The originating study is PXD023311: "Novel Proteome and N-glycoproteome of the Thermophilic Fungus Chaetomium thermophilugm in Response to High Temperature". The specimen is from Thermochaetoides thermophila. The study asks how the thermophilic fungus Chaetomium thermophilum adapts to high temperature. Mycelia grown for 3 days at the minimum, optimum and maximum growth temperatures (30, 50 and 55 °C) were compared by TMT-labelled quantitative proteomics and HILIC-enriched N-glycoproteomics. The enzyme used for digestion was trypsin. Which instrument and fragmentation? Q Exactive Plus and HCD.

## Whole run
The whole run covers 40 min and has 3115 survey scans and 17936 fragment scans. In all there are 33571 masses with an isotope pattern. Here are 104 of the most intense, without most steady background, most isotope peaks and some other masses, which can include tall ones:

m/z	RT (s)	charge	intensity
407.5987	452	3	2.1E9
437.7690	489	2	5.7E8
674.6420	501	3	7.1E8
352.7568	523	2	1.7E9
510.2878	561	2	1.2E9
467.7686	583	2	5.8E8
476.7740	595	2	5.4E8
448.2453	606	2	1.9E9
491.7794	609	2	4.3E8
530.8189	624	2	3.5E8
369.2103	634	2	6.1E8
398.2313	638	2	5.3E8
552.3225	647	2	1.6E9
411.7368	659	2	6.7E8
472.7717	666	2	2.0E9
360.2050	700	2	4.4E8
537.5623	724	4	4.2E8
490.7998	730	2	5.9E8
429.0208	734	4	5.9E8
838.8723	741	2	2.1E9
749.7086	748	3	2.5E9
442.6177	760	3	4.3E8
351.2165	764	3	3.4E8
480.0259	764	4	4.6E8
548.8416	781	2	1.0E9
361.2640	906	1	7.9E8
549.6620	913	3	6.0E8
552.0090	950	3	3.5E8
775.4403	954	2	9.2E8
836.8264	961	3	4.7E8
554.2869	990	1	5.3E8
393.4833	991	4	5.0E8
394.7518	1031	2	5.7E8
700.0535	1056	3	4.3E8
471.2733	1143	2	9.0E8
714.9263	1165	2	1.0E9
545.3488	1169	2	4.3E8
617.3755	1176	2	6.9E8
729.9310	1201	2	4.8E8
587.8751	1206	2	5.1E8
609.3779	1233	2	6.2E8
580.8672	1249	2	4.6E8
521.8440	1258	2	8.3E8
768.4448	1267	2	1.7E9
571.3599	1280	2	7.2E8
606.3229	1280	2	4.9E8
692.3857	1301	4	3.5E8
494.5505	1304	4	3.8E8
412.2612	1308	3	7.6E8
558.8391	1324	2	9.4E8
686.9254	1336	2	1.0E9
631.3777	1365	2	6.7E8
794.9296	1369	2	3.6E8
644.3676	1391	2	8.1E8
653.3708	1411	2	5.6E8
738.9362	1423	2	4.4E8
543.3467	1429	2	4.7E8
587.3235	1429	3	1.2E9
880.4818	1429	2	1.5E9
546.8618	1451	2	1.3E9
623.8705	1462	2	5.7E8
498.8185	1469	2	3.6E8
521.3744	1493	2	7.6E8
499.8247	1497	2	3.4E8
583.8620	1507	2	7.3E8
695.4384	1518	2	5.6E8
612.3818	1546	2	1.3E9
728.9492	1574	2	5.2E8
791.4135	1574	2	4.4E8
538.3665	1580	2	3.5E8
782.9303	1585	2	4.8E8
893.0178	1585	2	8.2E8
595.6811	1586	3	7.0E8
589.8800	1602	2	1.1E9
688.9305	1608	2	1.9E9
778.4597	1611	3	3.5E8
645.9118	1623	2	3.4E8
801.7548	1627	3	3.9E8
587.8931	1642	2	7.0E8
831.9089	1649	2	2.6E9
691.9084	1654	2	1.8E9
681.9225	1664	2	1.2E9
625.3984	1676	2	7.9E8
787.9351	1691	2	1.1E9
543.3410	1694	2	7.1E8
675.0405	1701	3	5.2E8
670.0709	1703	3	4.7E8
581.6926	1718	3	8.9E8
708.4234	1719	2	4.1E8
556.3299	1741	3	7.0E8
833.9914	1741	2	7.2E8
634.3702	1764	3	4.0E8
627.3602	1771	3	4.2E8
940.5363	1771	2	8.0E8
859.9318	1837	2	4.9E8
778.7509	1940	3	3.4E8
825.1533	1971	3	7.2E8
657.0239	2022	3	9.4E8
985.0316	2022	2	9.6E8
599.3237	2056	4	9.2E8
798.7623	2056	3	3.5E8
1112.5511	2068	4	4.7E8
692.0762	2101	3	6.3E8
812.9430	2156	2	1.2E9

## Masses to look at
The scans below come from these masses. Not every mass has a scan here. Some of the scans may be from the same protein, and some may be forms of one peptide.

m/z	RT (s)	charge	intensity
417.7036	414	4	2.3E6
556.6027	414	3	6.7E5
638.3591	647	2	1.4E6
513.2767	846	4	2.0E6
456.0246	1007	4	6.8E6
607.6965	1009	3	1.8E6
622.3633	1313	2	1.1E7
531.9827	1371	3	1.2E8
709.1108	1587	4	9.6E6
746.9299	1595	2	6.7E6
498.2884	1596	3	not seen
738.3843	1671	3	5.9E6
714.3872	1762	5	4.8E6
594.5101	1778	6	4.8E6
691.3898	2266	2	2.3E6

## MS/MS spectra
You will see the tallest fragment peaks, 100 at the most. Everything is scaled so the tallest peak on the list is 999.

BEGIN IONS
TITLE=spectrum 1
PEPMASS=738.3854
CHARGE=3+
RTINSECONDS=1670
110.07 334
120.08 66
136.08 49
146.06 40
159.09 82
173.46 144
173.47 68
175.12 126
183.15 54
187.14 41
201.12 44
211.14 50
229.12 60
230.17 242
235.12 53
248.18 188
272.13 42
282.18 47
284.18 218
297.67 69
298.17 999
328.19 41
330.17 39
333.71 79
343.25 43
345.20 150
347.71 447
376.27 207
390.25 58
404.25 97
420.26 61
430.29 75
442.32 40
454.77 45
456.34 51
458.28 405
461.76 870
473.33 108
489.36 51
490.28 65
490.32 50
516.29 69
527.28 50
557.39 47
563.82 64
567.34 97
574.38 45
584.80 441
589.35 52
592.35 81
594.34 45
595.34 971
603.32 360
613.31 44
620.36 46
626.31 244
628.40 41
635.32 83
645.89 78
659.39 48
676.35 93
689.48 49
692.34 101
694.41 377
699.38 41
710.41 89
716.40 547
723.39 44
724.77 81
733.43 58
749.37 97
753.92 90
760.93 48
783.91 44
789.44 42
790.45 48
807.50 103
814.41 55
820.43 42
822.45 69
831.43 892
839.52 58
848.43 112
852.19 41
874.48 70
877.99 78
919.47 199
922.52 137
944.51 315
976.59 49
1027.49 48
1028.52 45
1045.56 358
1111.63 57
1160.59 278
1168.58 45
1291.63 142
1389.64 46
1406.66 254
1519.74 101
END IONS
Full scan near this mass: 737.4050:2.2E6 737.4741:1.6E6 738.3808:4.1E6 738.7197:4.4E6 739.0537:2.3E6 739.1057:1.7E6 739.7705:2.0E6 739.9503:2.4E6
Identified fragments: 110.07 [immonium H], 175.12 [y1], 201.12 [int IS], 229.12 [int ID], 230.17 [tag ion], 272.13 [y2-NH3], 298.17 [b3²⁺], 328.19 [int VID], 330.17 [int DTI], 345.20 [b1], 347.71 [b4²⁺], 404.25 [b5²⁺], 430.29 [a2], 458.28 [b2], 461.76 [b6²⁺], 516.29 [y4], 527.28 [b7²⁺], 567.34 [a3], 584.80 [b8²⁺], 595.34 [b3], 603.32 [y5], 626.31 [b9-H2O²⁺], 635.32 [b9²⁺], 694.41 [b4], 699.38 [y6-NH3], 716.40 [y6], 749.37 [b11²⁺], 807.50 [b5], 814.41 [y7-NH3], 831.43 [y7], 922.52 [b6], 944.51 [y8], 1045.56 [y9], 1160.59 [y10], 1168.58 [b8], 1291.63 [y11], 1389.64 [y12-NH3], 1406.66 [y12], 1519.74 [y13]
Match: (+229.16)-DIHVIDMDTIDISNLNR
Certainty: secure, 99%

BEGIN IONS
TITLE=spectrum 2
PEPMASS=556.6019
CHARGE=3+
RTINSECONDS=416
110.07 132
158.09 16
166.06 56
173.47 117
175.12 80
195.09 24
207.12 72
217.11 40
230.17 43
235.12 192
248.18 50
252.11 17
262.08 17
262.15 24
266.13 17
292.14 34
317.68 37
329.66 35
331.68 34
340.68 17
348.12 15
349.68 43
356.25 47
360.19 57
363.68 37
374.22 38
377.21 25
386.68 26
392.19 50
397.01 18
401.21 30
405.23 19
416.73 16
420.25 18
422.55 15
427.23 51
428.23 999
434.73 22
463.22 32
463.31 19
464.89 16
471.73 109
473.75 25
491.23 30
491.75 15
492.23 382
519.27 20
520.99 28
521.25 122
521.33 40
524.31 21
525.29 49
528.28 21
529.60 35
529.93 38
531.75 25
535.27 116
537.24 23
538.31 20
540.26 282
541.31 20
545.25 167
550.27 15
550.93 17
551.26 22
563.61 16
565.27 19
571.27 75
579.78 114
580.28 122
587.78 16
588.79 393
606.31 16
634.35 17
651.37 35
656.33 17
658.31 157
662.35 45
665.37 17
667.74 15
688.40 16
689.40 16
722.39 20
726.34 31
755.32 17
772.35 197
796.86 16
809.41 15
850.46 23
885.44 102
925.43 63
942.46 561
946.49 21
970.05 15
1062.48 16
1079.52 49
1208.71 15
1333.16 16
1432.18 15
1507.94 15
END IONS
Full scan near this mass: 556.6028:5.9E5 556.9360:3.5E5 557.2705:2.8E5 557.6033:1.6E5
Identified fragments: 110.07 [immonium H], 158.09 [y1-NH3], 175.12 [y1], 195.09 [int HG], 207.12 [int PH-CO], 230.17 [tag ion], 235.12 [int PH], 252.11 [int NH], 262.15 [y2], 266.13 [int HQ], 292.14 [int PHG], 329.66 [y5²⁺], 363.68 [b4²⁺], 377.21 [b1], 386.68 [y6²⁺], 392.19 [b5²⁺], 405.23 [int PHGL], 428.23 [b2-CH4SO], 463.22 [y8-NH3²⁺], 471.73 [y8²⁺], 492.23 [b2], 519.27 [int PHGLN], 521.25 [y4], 525.29 [b3-CH4SO], 531.75 [y9-NH3²⁺], 535.27 [prec-CH4SO³⁺], 540.26 [y9²⁺], 550.93 [prec-NH3³⁺], 551.26 [prec-NH3³⁺+i], 565.27 [b8-H2O²⁺], 571.27 [b3-H2O], 579.78 [y10-H2O²⁺], 580.28 [y10-H2O²⁺+i], 588.79 [y10²⁺], 656.33 [int PHGLNH], 658.31 [y5], 662.35 [b4-CH4SO], 726.34 [b4], 755.32 [y6-NH3], 772.35 [y6], 885.44 [y7], 925.43 [y8-NH3], 942.46 [y8], 946.49 [b7-CH4SO], 1062.48 [y9-NH3], 1079.52 [y9]
Match: (+229.16)-M(+15.99)DPHGLNHQMSR
Certainty: secure, 99%

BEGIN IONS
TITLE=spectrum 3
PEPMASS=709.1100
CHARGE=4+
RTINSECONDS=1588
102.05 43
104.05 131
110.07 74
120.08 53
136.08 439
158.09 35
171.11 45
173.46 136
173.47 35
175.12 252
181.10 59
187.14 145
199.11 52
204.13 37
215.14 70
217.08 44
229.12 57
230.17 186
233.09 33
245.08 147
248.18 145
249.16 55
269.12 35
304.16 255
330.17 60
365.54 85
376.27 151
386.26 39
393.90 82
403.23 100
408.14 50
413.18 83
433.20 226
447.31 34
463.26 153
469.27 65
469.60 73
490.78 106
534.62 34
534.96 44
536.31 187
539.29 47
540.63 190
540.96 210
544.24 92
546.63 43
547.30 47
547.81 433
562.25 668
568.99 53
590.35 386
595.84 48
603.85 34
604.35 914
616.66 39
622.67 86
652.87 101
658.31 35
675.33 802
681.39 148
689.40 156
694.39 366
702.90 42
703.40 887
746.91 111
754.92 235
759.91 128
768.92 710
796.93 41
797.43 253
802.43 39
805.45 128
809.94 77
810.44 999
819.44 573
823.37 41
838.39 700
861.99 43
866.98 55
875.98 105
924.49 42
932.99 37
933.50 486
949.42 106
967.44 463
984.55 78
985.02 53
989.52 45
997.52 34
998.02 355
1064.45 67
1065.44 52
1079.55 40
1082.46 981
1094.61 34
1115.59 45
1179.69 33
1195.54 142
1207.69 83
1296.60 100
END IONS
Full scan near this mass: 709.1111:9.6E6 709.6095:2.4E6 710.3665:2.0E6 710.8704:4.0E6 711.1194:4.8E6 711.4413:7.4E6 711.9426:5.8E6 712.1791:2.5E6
Identified fragments: 102.05 [immonium E], 104.05 [immonium M], 110.07 [immonium H], 120.08 [immonium F], 136.08 [immonium Y], 158.09 [y1-NH3], 171.11 [int PT-CO], 175.12 [y1], 181.10 [int PT-H2O], 187.14 [int TI-CO], 199.11 [int PT], 215.14 [int TI], 217.08 [int DE-CO], 229.12 [int ID], 230.17 [tag ion], 233.09 [int TM], 245.08 [int DE], 304.16 [y2], 330.17 [int TID], 365.54 [b8³⁺], 386.26 [b2], 403.23 [b9³⁺], 408.14 [int DEY], 433.20 [y3], 469.27 [b11³⁺], 469.60 [b11³⁺+i], 490.78 [b7²⁺], 539.29 [b8-NH3²⁺], 544.24 [y4-H2O], 546.63 [b13³⁺], 547.81 [b8²⁺], 562.25 [y4], 595.84 [b9-NH3²⁺], 604.35 [b9²⁺], 622.67 [b15³⁺], 652.87 [b10²⁺], 658.31 [y5-NH3], 675.33 [y5], 694.39 [b11-H2O²⁺], 703.40 [b11²⁺], 759.91 [b12-H2O²⁺], 768.92 [b12²⁺], 810.44 [b13-H2O²⁺], 819.44 [b13²⁺], 838.39 [y6], 866.98 [b14-H2O²⁺], 875.98 [b14²⁺], 924.49 [b15-H2O²⁺], 933.50 [b15²⁺], 949.42 [y7-H2O], 967.44 [y7], 998.02 [b16²⁺], 1064.45 [y8-H2O], 1065.44 [y8-NH3], 1079.55 [b17²⁺], 1082.46 [y8], 1094.61 [b8], 1179.69 [a9], 1195.54 [y9], 1207.69 [b9], 1296.60 [y10]
Match: (+229.16)-GVFRPGHNLPTMTIDEYLEEER isolated at M+1
Certainty: secure, 99%

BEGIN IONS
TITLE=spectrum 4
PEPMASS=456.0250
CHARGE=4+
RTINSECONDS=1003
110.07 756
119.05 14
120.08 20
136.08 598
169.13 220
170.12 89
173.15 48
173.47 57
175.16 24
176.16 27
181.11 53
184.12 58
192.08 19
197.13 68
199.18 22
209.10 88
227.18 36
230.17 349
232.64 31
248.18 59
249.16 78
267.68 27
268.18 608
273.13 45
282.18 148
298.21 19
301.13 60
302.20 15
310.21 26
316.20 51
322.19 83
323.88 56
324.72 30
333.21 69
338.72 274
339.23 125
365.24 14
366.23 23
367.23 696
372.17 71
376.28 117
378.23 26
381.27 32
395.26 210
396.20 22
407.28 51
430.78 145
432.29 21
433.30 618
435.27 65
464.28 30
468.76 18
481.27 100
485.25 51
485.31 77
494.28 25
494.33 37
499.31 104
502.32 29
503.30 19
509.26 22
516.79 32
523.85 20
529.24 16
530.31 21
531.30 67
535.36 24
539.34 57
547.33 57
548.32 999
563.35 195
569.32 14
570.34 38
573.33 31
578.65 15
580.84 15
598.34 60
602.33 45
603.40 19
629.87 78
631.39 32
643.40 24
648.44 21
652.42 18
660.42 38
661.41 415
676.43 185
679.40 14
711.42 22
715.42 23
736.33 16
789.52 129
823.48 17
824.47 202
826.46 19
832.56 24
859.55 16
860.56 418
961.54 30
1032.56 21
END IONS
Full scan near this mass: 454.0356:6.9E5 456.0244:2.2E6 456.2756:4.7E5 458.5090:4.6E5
Identified fragments: 110.07 [immonium H], 136.08 [immonium Y], 169.13 [int PV-CO], 181.11 [int AH-CO], 184.12 [b1²⁺], 197.13 [int PV], 199.18 [int II-CO], 209.10 [int AH], 227.18 [int II], 230.17 [tag ion], 232.64 [b2²⁺], 273.13 [int HY-CO], 282.18 [b3²⁺], 298.21 [int IIA], 301.13 [int HY], 310.21 [int PVI], 322.19 [int IAH], 333.21 [b7³⁺], 338.72 [b4²⁺], 339.23 [a1], 367.23 [b1], 372.17 [int AHY], 376.28 [y1], 395.26 [b5²⁺], 430.78 [b6²⁺], 433.30 [y2], 435.27 [int IIAH], 464.28 [b2], 481.27 [y6²⁺], 485.25 [int IAHY], 494.33 [int PVIIA], 499.31 [b7²⁺], 516.79 [y7²⁺], 529.24 [int HYIN(+0.98)], 530.31 [y3-H2O], 531.30 [y3-NH3], 535.36 [a3], 548.32 [y3], 563.35 [b3], 573.33 [y8²⁺], 580.84 [b8²⁺], 629.87 [y9²⁺], 631.39 [int PVIIAH], 643.40 [y4-H2O], 648.44 [a4], 661.41 [y4], 676.43 [b4], 679.40 [y10²⁺], 789.52 [b5], 824.47 [y5], 832.56 [a6], 860.56 [b6], 961.54 [y6], 1032.56 [y7]
Match: (+229.16)-HPVIIAHYIN(+0.98)GK(+229.16)
Certainty: secure, 99%

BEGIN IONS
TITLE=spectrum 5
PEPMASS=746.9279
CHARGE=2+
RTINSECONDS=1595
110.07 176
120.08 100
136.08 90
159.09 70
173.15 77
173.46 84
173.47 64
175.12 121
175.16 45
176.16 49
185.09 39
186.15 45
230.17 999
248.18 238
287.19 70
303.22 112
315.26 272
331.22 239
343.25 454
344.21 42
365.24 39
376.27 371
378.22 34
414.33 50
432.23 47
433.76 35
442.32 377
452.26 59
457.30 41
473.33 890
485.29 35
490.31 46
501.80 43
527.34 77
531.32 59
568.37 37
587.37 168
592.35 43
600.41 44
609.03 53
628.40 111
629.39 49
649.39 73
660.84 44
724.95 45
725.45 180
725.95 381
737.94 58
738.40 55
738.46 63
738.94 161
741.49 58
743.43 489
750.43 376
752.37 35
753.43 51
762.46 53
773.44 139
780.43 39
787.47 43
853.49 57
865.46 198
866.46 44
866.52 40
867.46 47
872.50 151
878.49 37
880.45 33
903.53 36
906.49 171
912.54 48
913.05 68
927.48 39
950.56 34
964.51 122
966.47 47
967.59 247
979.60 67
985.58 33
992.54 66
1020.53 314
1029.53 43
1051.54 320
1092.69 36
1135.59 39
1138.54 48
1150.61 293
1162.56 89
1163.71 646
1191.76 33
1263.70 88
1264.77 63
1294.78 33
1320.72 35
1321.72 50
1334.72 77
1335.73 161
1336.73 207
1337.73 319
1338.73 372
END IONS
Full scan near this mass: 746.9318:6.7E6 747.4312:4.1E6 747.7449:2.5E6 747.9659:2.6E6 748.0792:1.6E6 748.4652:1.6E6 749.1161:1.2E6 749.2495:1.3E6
Identified fragments: 136.08 [immonium Y], 159.09 [immonium W], 230.17 [tag ion], 315.26 [a1], 343.25 [b1], 376.27 [y1], 414.33 [a2], 442.32 [b2], 473.33 [y2], 587.37 [y3], 600.41 [a3], 628.40 [b3], 743.43 [b4], 750.43 [y4], 865.46 [y5], 878.49 [a5], 906.49 [b5], 992.54 [a6], 1020.53 [b6], 1051.54 [y6], 1150.61 [y7]
Match: (+229.16)-IVWDYNPK(+229.16)
Certainty: secure, 99%
Likely co-fragmented peptide: (+229.16)-TPVPELIIVQR (2+), giving 175.12 [y1], 527.34 [b3], 741.49 [y6], 753.43 [b5], 967.59 [y8], 979.60 [b7], 1092.69 [b8], 1163.71 [y10]

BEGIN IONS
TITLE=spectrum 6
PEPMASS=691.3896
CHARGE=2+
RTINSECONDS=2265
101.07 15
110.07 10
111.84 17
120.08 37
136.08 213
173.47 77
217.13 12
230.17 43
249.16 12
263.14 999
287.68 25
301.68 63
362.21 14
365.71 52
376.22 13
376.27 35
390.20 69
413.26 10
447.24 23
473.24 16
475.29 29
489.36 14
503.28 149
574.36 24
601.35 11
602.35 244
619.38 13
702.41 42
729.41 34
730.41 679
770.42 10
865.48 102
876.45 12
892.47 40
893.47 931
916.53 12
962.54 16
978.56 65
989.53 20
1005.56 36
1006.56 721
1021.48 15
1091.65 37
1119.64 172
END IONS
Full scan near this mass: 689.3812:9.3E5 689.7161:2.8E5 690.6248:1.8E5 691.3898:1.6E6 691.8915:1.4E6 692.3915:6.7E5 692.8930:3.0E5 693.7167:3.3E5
Identified fragments: 101.07 [immonium Q], 120.08 [immonium F], 136.08 [immonium Y], 230.17 [tag ion], 263.14 [y2], 362.21 [a1], 376.22 [y3], 390.20 [b1], 475.29 [a2], 503.28 [b2], 574.36 [a3], 602.35 [b3], 702.41 [a4], 730.41 [b4], 865.48 [a5], 876.45 [b5-NH3], 893.47 [b5], 978.56 [a6], 989.53 [b6-NH3], 1006.56 [b6], 1091.65 [a7], 1119.64 [b7]
Match: (+229.16)-C(+57.02)IVQYLIPF
Certainty: secure, 99%

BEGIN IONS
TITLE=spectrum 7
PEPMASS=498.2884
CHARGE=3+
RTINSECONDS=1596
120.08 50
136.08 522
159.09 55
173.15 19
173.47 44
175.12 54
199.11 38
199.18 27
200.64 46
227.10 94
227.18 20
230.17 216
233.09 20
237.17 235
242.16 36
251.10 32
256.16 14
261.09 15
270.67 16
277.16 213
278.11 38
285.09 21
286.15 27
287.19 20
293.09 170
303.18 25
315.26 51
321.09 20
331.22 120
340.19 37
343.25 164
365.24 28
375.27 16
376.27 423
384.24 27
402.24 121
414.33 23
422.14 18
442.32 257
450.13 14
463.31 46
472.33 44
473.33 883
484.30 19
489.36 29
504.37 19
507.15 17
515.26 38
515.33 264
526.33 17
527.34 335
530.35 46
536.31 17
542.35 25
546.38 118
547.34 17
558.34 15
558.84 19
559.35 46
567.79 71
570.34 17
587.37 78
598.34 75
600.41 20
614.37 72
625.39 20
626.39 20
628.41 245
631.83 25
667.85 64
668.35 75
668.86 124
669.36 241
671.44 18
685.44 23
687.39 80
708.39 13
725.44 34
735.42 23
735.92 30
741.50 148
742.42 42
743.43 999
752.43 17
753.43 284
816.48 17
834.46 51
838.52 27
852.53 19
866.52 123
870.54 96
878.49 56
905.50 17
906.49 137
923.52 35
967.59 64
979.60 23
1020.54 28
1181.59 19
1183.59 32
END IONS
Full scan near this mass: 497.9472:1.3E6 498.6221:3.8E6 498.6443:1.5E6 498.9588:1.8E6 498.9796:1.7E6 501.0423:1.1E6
Same neutral mass as scan 5, in a different charge state and at about the same time. The peaks in common include that scan's b1, b2, b4, b5, b6, y1, y2 and y3.
Identified fragments: 136.08 [immonium Y], 159.09 [immonium W], 230.17 [tag ion], 237.17 [y2²⁺], 278.11 [int YN], 315.26 [a1], 343.25 [b1], 376.27 [y1], 414.33 [a2], 442.32 [b2], 473.33 [y2], 570.34 [y3-NH3], 587.37 [y3], 600.41 [a3], 743.43 [b4], 878.49 [a5], 906.49 [b5], 1020.54 [b6]
Match: (+229.16)-IVWDYNPK(+229.16)
Certainty: secure, 99%
Likely co-fragmented peptide: (+229.16)-TPVPELIIVQR (3+), giving 175.12 [y1], 303.18 [y2], 402.24 [y3], 515.33 [y4], 527.34 [b3], 628.41 [y5], 741.50 [y6], 753.43 [b5], 866.52 [b6], 870.54 [y7], 967.59 [y8], 979.60 [b7]

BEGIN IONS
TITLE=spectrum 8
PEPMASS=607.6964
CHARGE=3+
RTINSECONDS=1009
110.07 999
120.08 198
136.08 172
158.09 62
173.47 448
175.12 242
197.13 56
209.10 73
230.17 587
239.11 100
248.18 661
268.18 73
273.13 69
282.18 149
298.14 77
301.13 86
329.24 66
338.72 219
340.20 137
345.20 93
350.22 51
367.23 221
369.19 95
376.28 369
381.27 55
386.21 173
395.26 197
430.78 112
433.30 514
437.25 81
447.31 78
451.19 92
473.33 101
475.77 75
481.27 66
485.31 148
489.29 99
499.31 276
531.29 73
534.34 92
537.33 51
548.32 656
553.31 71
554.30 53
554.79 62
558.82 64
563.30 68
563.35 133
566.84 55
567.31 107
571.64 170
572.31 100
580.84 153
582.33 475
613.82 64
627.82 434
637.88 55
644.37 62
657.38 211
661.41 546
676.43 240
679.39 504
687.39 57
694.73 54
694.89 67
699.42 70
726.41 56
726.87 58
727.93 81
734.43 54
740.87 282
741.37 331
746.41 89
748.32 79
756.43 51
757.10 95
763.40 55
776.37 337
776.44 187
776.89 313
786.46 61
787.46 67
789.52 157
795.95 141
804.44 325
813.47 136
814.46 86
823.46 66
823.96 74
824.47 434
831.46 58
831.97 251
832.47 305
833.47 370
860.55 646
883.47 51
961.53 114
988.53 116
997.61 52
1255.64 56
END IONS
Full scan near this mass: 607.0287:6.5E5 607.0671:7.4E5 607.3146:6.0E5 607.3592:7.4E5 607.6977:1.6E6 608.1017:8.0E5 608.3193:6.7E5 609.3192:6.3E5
The same neutral mass as scan 4, in a different charge state and at about the same time. The peaks in common include scan 4's b8²⁺, y1, y2, y3, y4, y5, y6 and y6²⁺.
Identified fragments: 110.07 [immonium H], 136.08 [immonium Y], 230.17 [tag ion], 282.18 [b3²⁺], 338.72 [b4²⁺], 367.23 [b1], 376.28 [y1], 395.26 [b5²⁺], 430.78 [b6²⁺], 433.30 [y2], 481.27 [y6²⁺], 499.31 [b7²⁺], 531.29 [y3-NH3], 548.32 [y3], 563.35 [b3], 580.84 [b8²⁺], 661.41 [y4], 676.43 [b4], 694.89 [b10²⁺], 727.93 [y11²⁺], 789.52 [b5], 824.47 [y5], 860.55 [b6], 961.53 [y6], 997.61 [b7]
Match: (+229.16)-HPVIIAHYIN(+0.98)GK(+229.16)
Certainty: secure, 99%

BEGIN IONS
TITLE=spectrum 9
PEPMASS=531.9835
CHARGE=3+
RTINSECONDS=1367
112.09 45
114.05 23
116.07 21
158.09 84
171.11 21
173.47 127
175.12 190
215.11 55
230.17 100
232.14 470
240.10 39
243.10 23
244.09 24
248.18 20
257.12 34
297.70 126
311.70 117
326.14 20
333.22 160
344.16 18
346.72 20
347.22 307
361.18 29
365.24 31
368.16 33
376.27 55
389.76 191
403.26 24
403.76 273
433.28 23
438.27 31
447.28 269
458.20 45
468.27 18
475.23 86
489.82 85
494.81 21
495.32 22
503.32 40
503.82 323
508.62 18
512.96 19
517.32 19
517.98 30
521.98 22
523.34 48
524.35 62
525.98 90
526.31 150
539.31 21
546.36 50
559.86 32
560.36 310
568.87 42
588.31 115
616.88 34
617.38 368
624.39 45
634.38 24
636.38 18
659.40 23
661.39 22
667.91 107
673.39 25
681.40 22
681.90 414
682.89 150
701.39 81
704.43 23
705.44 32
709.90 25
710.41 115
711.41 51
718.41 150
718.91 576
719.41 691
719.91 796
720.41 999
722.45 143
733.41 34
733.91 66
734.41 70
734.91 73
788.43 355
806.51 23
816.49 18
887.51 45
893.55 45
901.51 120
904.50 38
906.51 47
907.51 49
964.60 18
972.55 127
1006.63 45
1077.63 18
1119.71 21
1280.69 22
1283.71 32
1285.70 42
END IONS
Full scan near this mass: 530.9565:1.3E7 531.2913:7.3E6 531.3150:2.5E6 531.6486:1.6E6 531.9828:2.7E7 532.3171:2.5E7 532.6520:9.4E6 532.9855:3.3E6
Identified fragments: -
Match: no peptide assigned

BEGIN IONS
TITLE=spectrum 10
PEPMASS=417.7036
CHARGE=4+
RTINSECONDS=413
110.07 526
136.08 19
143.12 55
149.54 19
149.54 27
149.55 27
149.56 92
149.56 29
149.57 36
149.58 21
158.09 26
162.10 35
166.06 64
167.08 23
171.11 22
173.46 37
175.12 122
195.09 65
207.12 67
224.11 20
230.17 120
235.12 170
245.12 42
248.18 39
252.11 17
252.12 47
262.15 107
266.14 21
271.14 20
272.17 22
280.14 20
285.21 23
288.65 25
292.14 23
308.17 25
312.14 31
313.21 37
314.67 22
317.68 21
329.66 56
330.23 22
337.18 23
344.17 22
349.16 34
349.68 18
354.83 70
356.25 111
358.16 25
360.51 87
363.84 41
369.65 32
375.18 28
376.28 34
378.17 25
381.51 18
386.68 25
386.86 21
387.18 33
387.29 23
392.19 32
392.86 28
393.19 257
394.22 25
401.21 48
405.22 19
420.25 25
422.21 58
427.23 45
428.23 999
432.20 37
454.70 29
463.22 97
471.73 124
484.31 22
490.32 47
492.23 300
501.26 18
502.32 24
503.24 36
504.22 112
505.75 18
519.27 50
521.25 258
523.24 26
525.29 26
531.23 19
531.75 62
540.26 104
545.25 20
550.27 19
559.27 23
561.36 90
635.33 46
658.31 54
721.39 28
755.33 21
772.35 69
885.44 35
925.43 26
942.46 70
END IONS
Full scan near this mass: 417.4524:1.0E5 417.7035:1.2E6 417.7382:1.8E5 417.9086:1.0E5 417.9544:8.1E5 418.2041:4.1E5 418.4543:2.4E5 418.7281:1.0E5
Same neutral mass as scan 2, at another charge and at about the same time. Recurring here: that scan's y5, y5²⁺, y6, y6²⁺, y7, y8, y8²⁺ and y9²⁺.
Identified fragments: 110.07 [immonium H], 143.12 [int GL-CO], 158.09 [y1-NH3], 171.11 [int GL], 175.12 [y1], 195.09 [int HG], 207.12 [int PH-CO], 224.11 [int NH-CO], 230.17 [tag ion], 235.12 [int PH], 245.12 [y2-NH3], 252.11 [int NH], 252.12 [y4-H2O²⁺], 262.15 [y2], 292.14 [int PHG], 308.17 [int HGL], 329.66 [y5²⁺], 360.51 [y9³⁺], 375.18 [y3-H2O], 378.17 [y6-NH3²⁺], 386.68 [y6²⁺], 392.19 [b5²⁺], 392.86 [y10³⁺], 393.19 [y3], 405.22 [int PHGL], 422.21 [int HGLN], 428.23 [b2-CH4SO], 463.22 [y8-NH3²⁺], 471.73 [y8²⁺], 492.23 [b2], 503.24 [y4-H2O], 504.22 [y4-NH3], 505.75 [b7²⁺], 519.27 [int PHGLN], 521.25 [y4], 525.29 [b3-CH4SO], 531.75 [y9-NH3²⁺], 540.26 [y9²⁺], 658.31 [y5], 755.33 [y6-NH3], 772.35 [y6], 885.44 [y7], 925.43 [y8-NH3], 942.46 [y8]
Match: (+229.16)-M(+15.99)DPHGLNHQMSR
Certainty: secure, 99%

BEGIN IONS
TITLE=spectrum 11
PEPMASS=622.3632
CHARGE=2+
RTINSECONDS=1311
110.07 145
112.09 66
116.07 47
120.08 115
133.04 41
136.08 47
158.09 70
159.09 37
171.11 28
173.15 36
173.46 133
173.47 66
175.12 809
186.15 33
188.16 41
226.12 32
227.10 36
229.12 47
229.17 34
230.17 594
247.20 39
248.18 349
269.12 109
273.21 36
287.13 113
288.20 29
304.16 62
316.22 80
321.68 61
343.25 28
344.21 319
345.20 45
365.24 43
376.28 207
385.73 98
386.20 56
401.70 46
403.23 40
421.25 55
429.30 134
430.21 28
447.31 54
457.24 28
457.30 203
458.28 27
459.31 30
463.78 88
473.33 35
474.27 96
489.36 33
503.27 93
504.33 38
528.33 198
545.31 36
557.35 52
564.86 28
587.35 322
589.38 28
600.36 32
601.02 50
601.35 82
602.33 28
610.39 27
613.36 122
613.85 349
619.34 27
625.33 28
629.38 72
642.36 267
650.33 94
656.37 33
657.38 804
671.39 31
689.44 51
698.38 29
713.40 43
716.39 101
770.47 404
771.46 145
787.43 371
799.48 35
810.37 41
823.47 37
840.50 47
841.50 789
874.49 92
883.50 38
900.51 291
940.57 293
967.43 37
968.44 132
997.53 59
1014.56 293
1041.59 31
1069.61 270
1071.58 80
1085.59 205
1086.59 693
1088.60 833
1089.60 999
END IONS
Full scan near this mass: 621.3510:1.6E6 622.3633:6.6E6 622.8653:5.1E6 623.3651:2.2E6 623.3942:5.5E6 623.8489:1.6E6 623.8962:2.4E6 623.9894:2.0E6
Identified fragments: 112.09 [immonium R-NH3], 158.09 [y1-NH3], 171.11 [int AV], 175.12 [y1], 229.12 [int VE], 230.17 [tag ion], 287.13 [y2-NH3], 304.16 [y2], 316.22 [a1], 344.21 [b1], 386.20 [y3-NH3], 403.23 [y3], 429.30 [a2], 457.24 [y4-NH3], 457.30 [b2], 474.27 [y4], 528.33 [b3], 587.35 [y5], 613.36 [prec-H2O²⁺], 613.85 [prec-NH3²⁺], 629.38 [a4], 657.38 [b4], 698.38 [y6-H2O], 716.39 [y6], 787.43 [y7], 841.50 [b6], 900.51 [y8], 940.57 [b7], 1069.61 [b8]
Match: (+229.16)-NLAELAVER
Certainty: secure, 99%

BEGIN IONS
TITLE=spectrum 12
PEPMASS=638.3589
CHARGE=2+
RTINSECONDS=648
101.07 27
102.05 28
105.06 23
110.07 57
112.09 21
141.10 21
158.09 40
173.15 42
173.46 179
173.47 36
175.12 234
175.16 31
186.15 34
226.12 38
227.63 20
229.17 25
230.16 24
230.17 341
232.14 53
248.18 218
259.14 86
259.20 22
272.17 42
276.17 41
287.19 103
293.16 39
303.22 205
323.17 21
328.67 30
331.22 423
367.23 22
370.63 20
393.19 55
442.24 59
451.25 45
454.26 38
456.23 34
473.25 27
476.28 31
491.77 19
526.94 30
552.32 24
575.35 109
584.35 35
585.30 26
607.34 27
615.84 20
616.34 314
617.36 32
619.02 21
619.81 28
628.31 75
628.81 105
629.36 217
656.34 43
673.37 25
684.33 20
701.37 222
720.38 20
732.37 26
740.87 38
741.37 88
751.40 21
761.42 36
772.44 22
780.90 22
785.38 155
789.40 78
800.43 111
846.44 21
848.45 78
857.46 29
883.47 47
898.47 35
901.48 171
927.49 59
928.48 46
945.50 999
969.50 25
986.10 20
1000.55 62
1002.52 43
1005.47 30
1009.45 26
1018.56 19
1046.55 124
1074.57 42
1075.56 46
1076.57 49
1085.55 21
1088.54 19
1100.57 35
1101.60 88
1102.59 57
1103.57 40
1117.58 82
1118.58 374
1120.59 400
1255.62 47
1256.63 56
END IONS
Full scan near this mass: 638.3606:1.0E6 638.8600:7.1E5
Identified fragments: 102.05 [immonium E], 112.09 [immonium R-NH3], 158.09 [y1-NH3], 175.12 [y1], 230.17 [tag ion], 259.14 [y2-NH3], 276.17 [y2], 303.22 [a1], 331.22 [b1], 473.25 [y9²⁺], 476.28 [y4], 575.35 [y5], 629.36 [prec-H2O²⁺], 673.37 [a5], 701.37 [b5], 761.42 [y7], 772.44 [a6], 800.43 [b6], 848.45 [y8], 883.47 [b7-H2O], 901.48 [b7], 927.49 [y9-H2O], 928.48 [y9-NH3], 945.50 [y9], 1000.55 [b8], 1101.60 [b9]
Match: (+229.16)-TPSGEVTVTR
Certainty: secure, 99%

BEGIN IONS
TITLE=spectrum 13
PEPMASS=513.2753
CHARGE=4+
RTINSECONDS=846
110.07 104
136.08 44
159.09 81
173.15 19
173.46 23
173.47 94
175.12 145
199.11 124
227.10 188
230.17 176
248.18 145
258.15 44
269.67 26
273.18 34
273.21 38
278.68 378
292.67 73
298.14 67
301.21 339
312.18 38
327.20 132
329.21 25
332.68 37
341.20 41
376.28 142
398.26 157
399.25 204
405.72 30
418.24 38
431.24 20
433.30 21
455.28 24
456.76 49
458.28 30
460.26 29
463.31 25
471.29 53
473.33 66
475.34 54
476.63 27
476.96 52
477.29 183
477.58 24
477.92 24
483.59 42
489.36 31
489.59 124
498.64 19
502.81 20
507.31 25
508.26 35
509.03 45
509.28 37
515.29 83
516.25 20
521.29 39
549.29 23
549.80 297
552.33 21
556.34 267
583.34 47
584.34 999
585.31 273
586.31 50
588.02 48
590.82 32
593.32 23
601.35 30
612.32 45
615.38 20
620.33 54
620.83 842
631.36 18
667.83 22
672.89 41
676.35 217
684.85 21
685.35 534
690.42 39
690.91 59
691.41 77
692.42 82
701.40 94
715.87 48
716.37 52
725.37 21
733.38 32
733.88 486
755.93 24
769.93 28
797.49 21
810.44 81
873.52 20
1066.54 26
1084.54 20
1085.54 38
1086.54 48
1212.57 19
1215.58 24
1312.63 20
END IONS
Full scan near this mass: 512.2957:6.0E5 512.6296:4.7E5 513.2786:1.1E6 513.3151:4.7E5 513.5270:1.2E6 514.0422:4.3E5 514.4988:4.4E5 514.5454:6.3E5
Identified fragments: 110.07 [immonium H], 159.09 [immonium W], 175.12 [y1], 199.11 [int PE-CO], 227.10 [int PE], 230.17 [tag ion], 273.21 [a1], 298.14 [int PEA], 301.21 [b1], 312.18 [y2], 398.26 [b2], 399.25 [y4²⁺], 456.76 [y5²⁺], 489.59 [y11³⁺], 521.29 [y6²⁺], 549.80 [y7²⁺], 556.34 [a3], 584.34 [b3], 585.31 [y8²⁺], 601.35 [int DK(+229.16)Q], 612.32 [y9-NH3²⁺], 620.83 [y9²⁺], 676.35 [y10-H2O²⁺], 685.35 [y10²⁺], 725.37 [y11-NH3²⁺], 733.88 [y11²⁺], 797.49 [y4], 810.44 [b5]
Match: (+229.16)-APWPEAAGEDK(+229.16)QHR
Certainty: secure, 99%

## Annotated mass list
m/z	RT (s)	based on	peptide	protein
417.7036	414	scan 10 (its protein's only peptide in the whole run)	(+229.16)-M(+15.99)DPHGLNHQMSR	DUF8032 domain-containing protein (G0S1L0) (rests on one peptide)
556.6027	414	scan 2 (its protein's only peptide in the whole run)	(+229.16)-M(+15.99)DPHGLNHQMSR	DUF8032 domain-containing protein (G0S1L0) (rests on one peptide)
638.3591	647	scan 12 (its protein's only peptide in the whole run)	(+229.16)-TPSGEVTVTR	Putative nucleotide exchange factor (G0S7U2) (rests on one peptide)
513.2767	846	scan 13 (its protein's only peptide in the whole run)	(+229.16)-APWPEAAGEDK(+229.16)QHR	glutamine--tRNA ligase (G0S470) (rests on one peptide)
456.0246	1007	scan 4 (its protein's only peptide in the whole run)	(+229.16)-HPVIIAHYIN(+0.98)GK(+229.16)	Large ribosomal subunit protein mL43 (G0S614) (rests on one peptide)
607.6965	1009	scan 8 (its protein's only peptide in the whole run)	(+229.16)-HPVIIAHYIN(+0.98)GK(+229.16)	Large ribosomal subunit protein mL43 (G0S614) (rests on one peptide)
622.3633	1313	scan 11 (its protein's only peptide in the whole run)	(+229.16)-NLAELAVER	3'(2'),5'-bisphosphate nucleotidase (G0S319) (rests on one peptide)
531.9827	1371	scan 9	unknown	-
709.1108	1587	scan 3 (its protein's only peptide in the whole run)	(+229.16)-GVFRPGHNLPTMTIDEYLEEER isolated at M+1	TAP42-like protein (G0S579) (rests on one peptide)
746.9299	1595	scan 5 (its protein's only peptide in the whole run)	(+229.16)-IVWDYNPK(+229.16)	Yeast cell wall synthesis Kre9/Knh1-like N-terminal domain-containing protein (G0SHT5) (rests on one peptide)
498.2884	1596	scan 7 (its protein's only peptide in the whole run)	(+229.16)-IVWDYNPK(+229.16)	Yeast cell wall synthesis Kre9/Knh1-like N-terminal domain-containing protein (G0SHT5) (rests on one peptide)
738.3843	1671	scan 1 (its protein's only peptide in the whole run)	(+229.16)-DIHVIDMDTIDISNLNR	NEDD8-activating enzyme E1 catalytic subunit (G0SCF8) (rests on one peptide)
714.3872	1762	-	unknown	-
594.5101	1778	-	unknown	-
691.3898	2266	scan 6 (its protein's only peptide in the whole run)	(+229.16)-C(+57.02)IVQYLIPF	COP9 signalosome complex subunit 1 (G0S5D1) (rests on one peptide)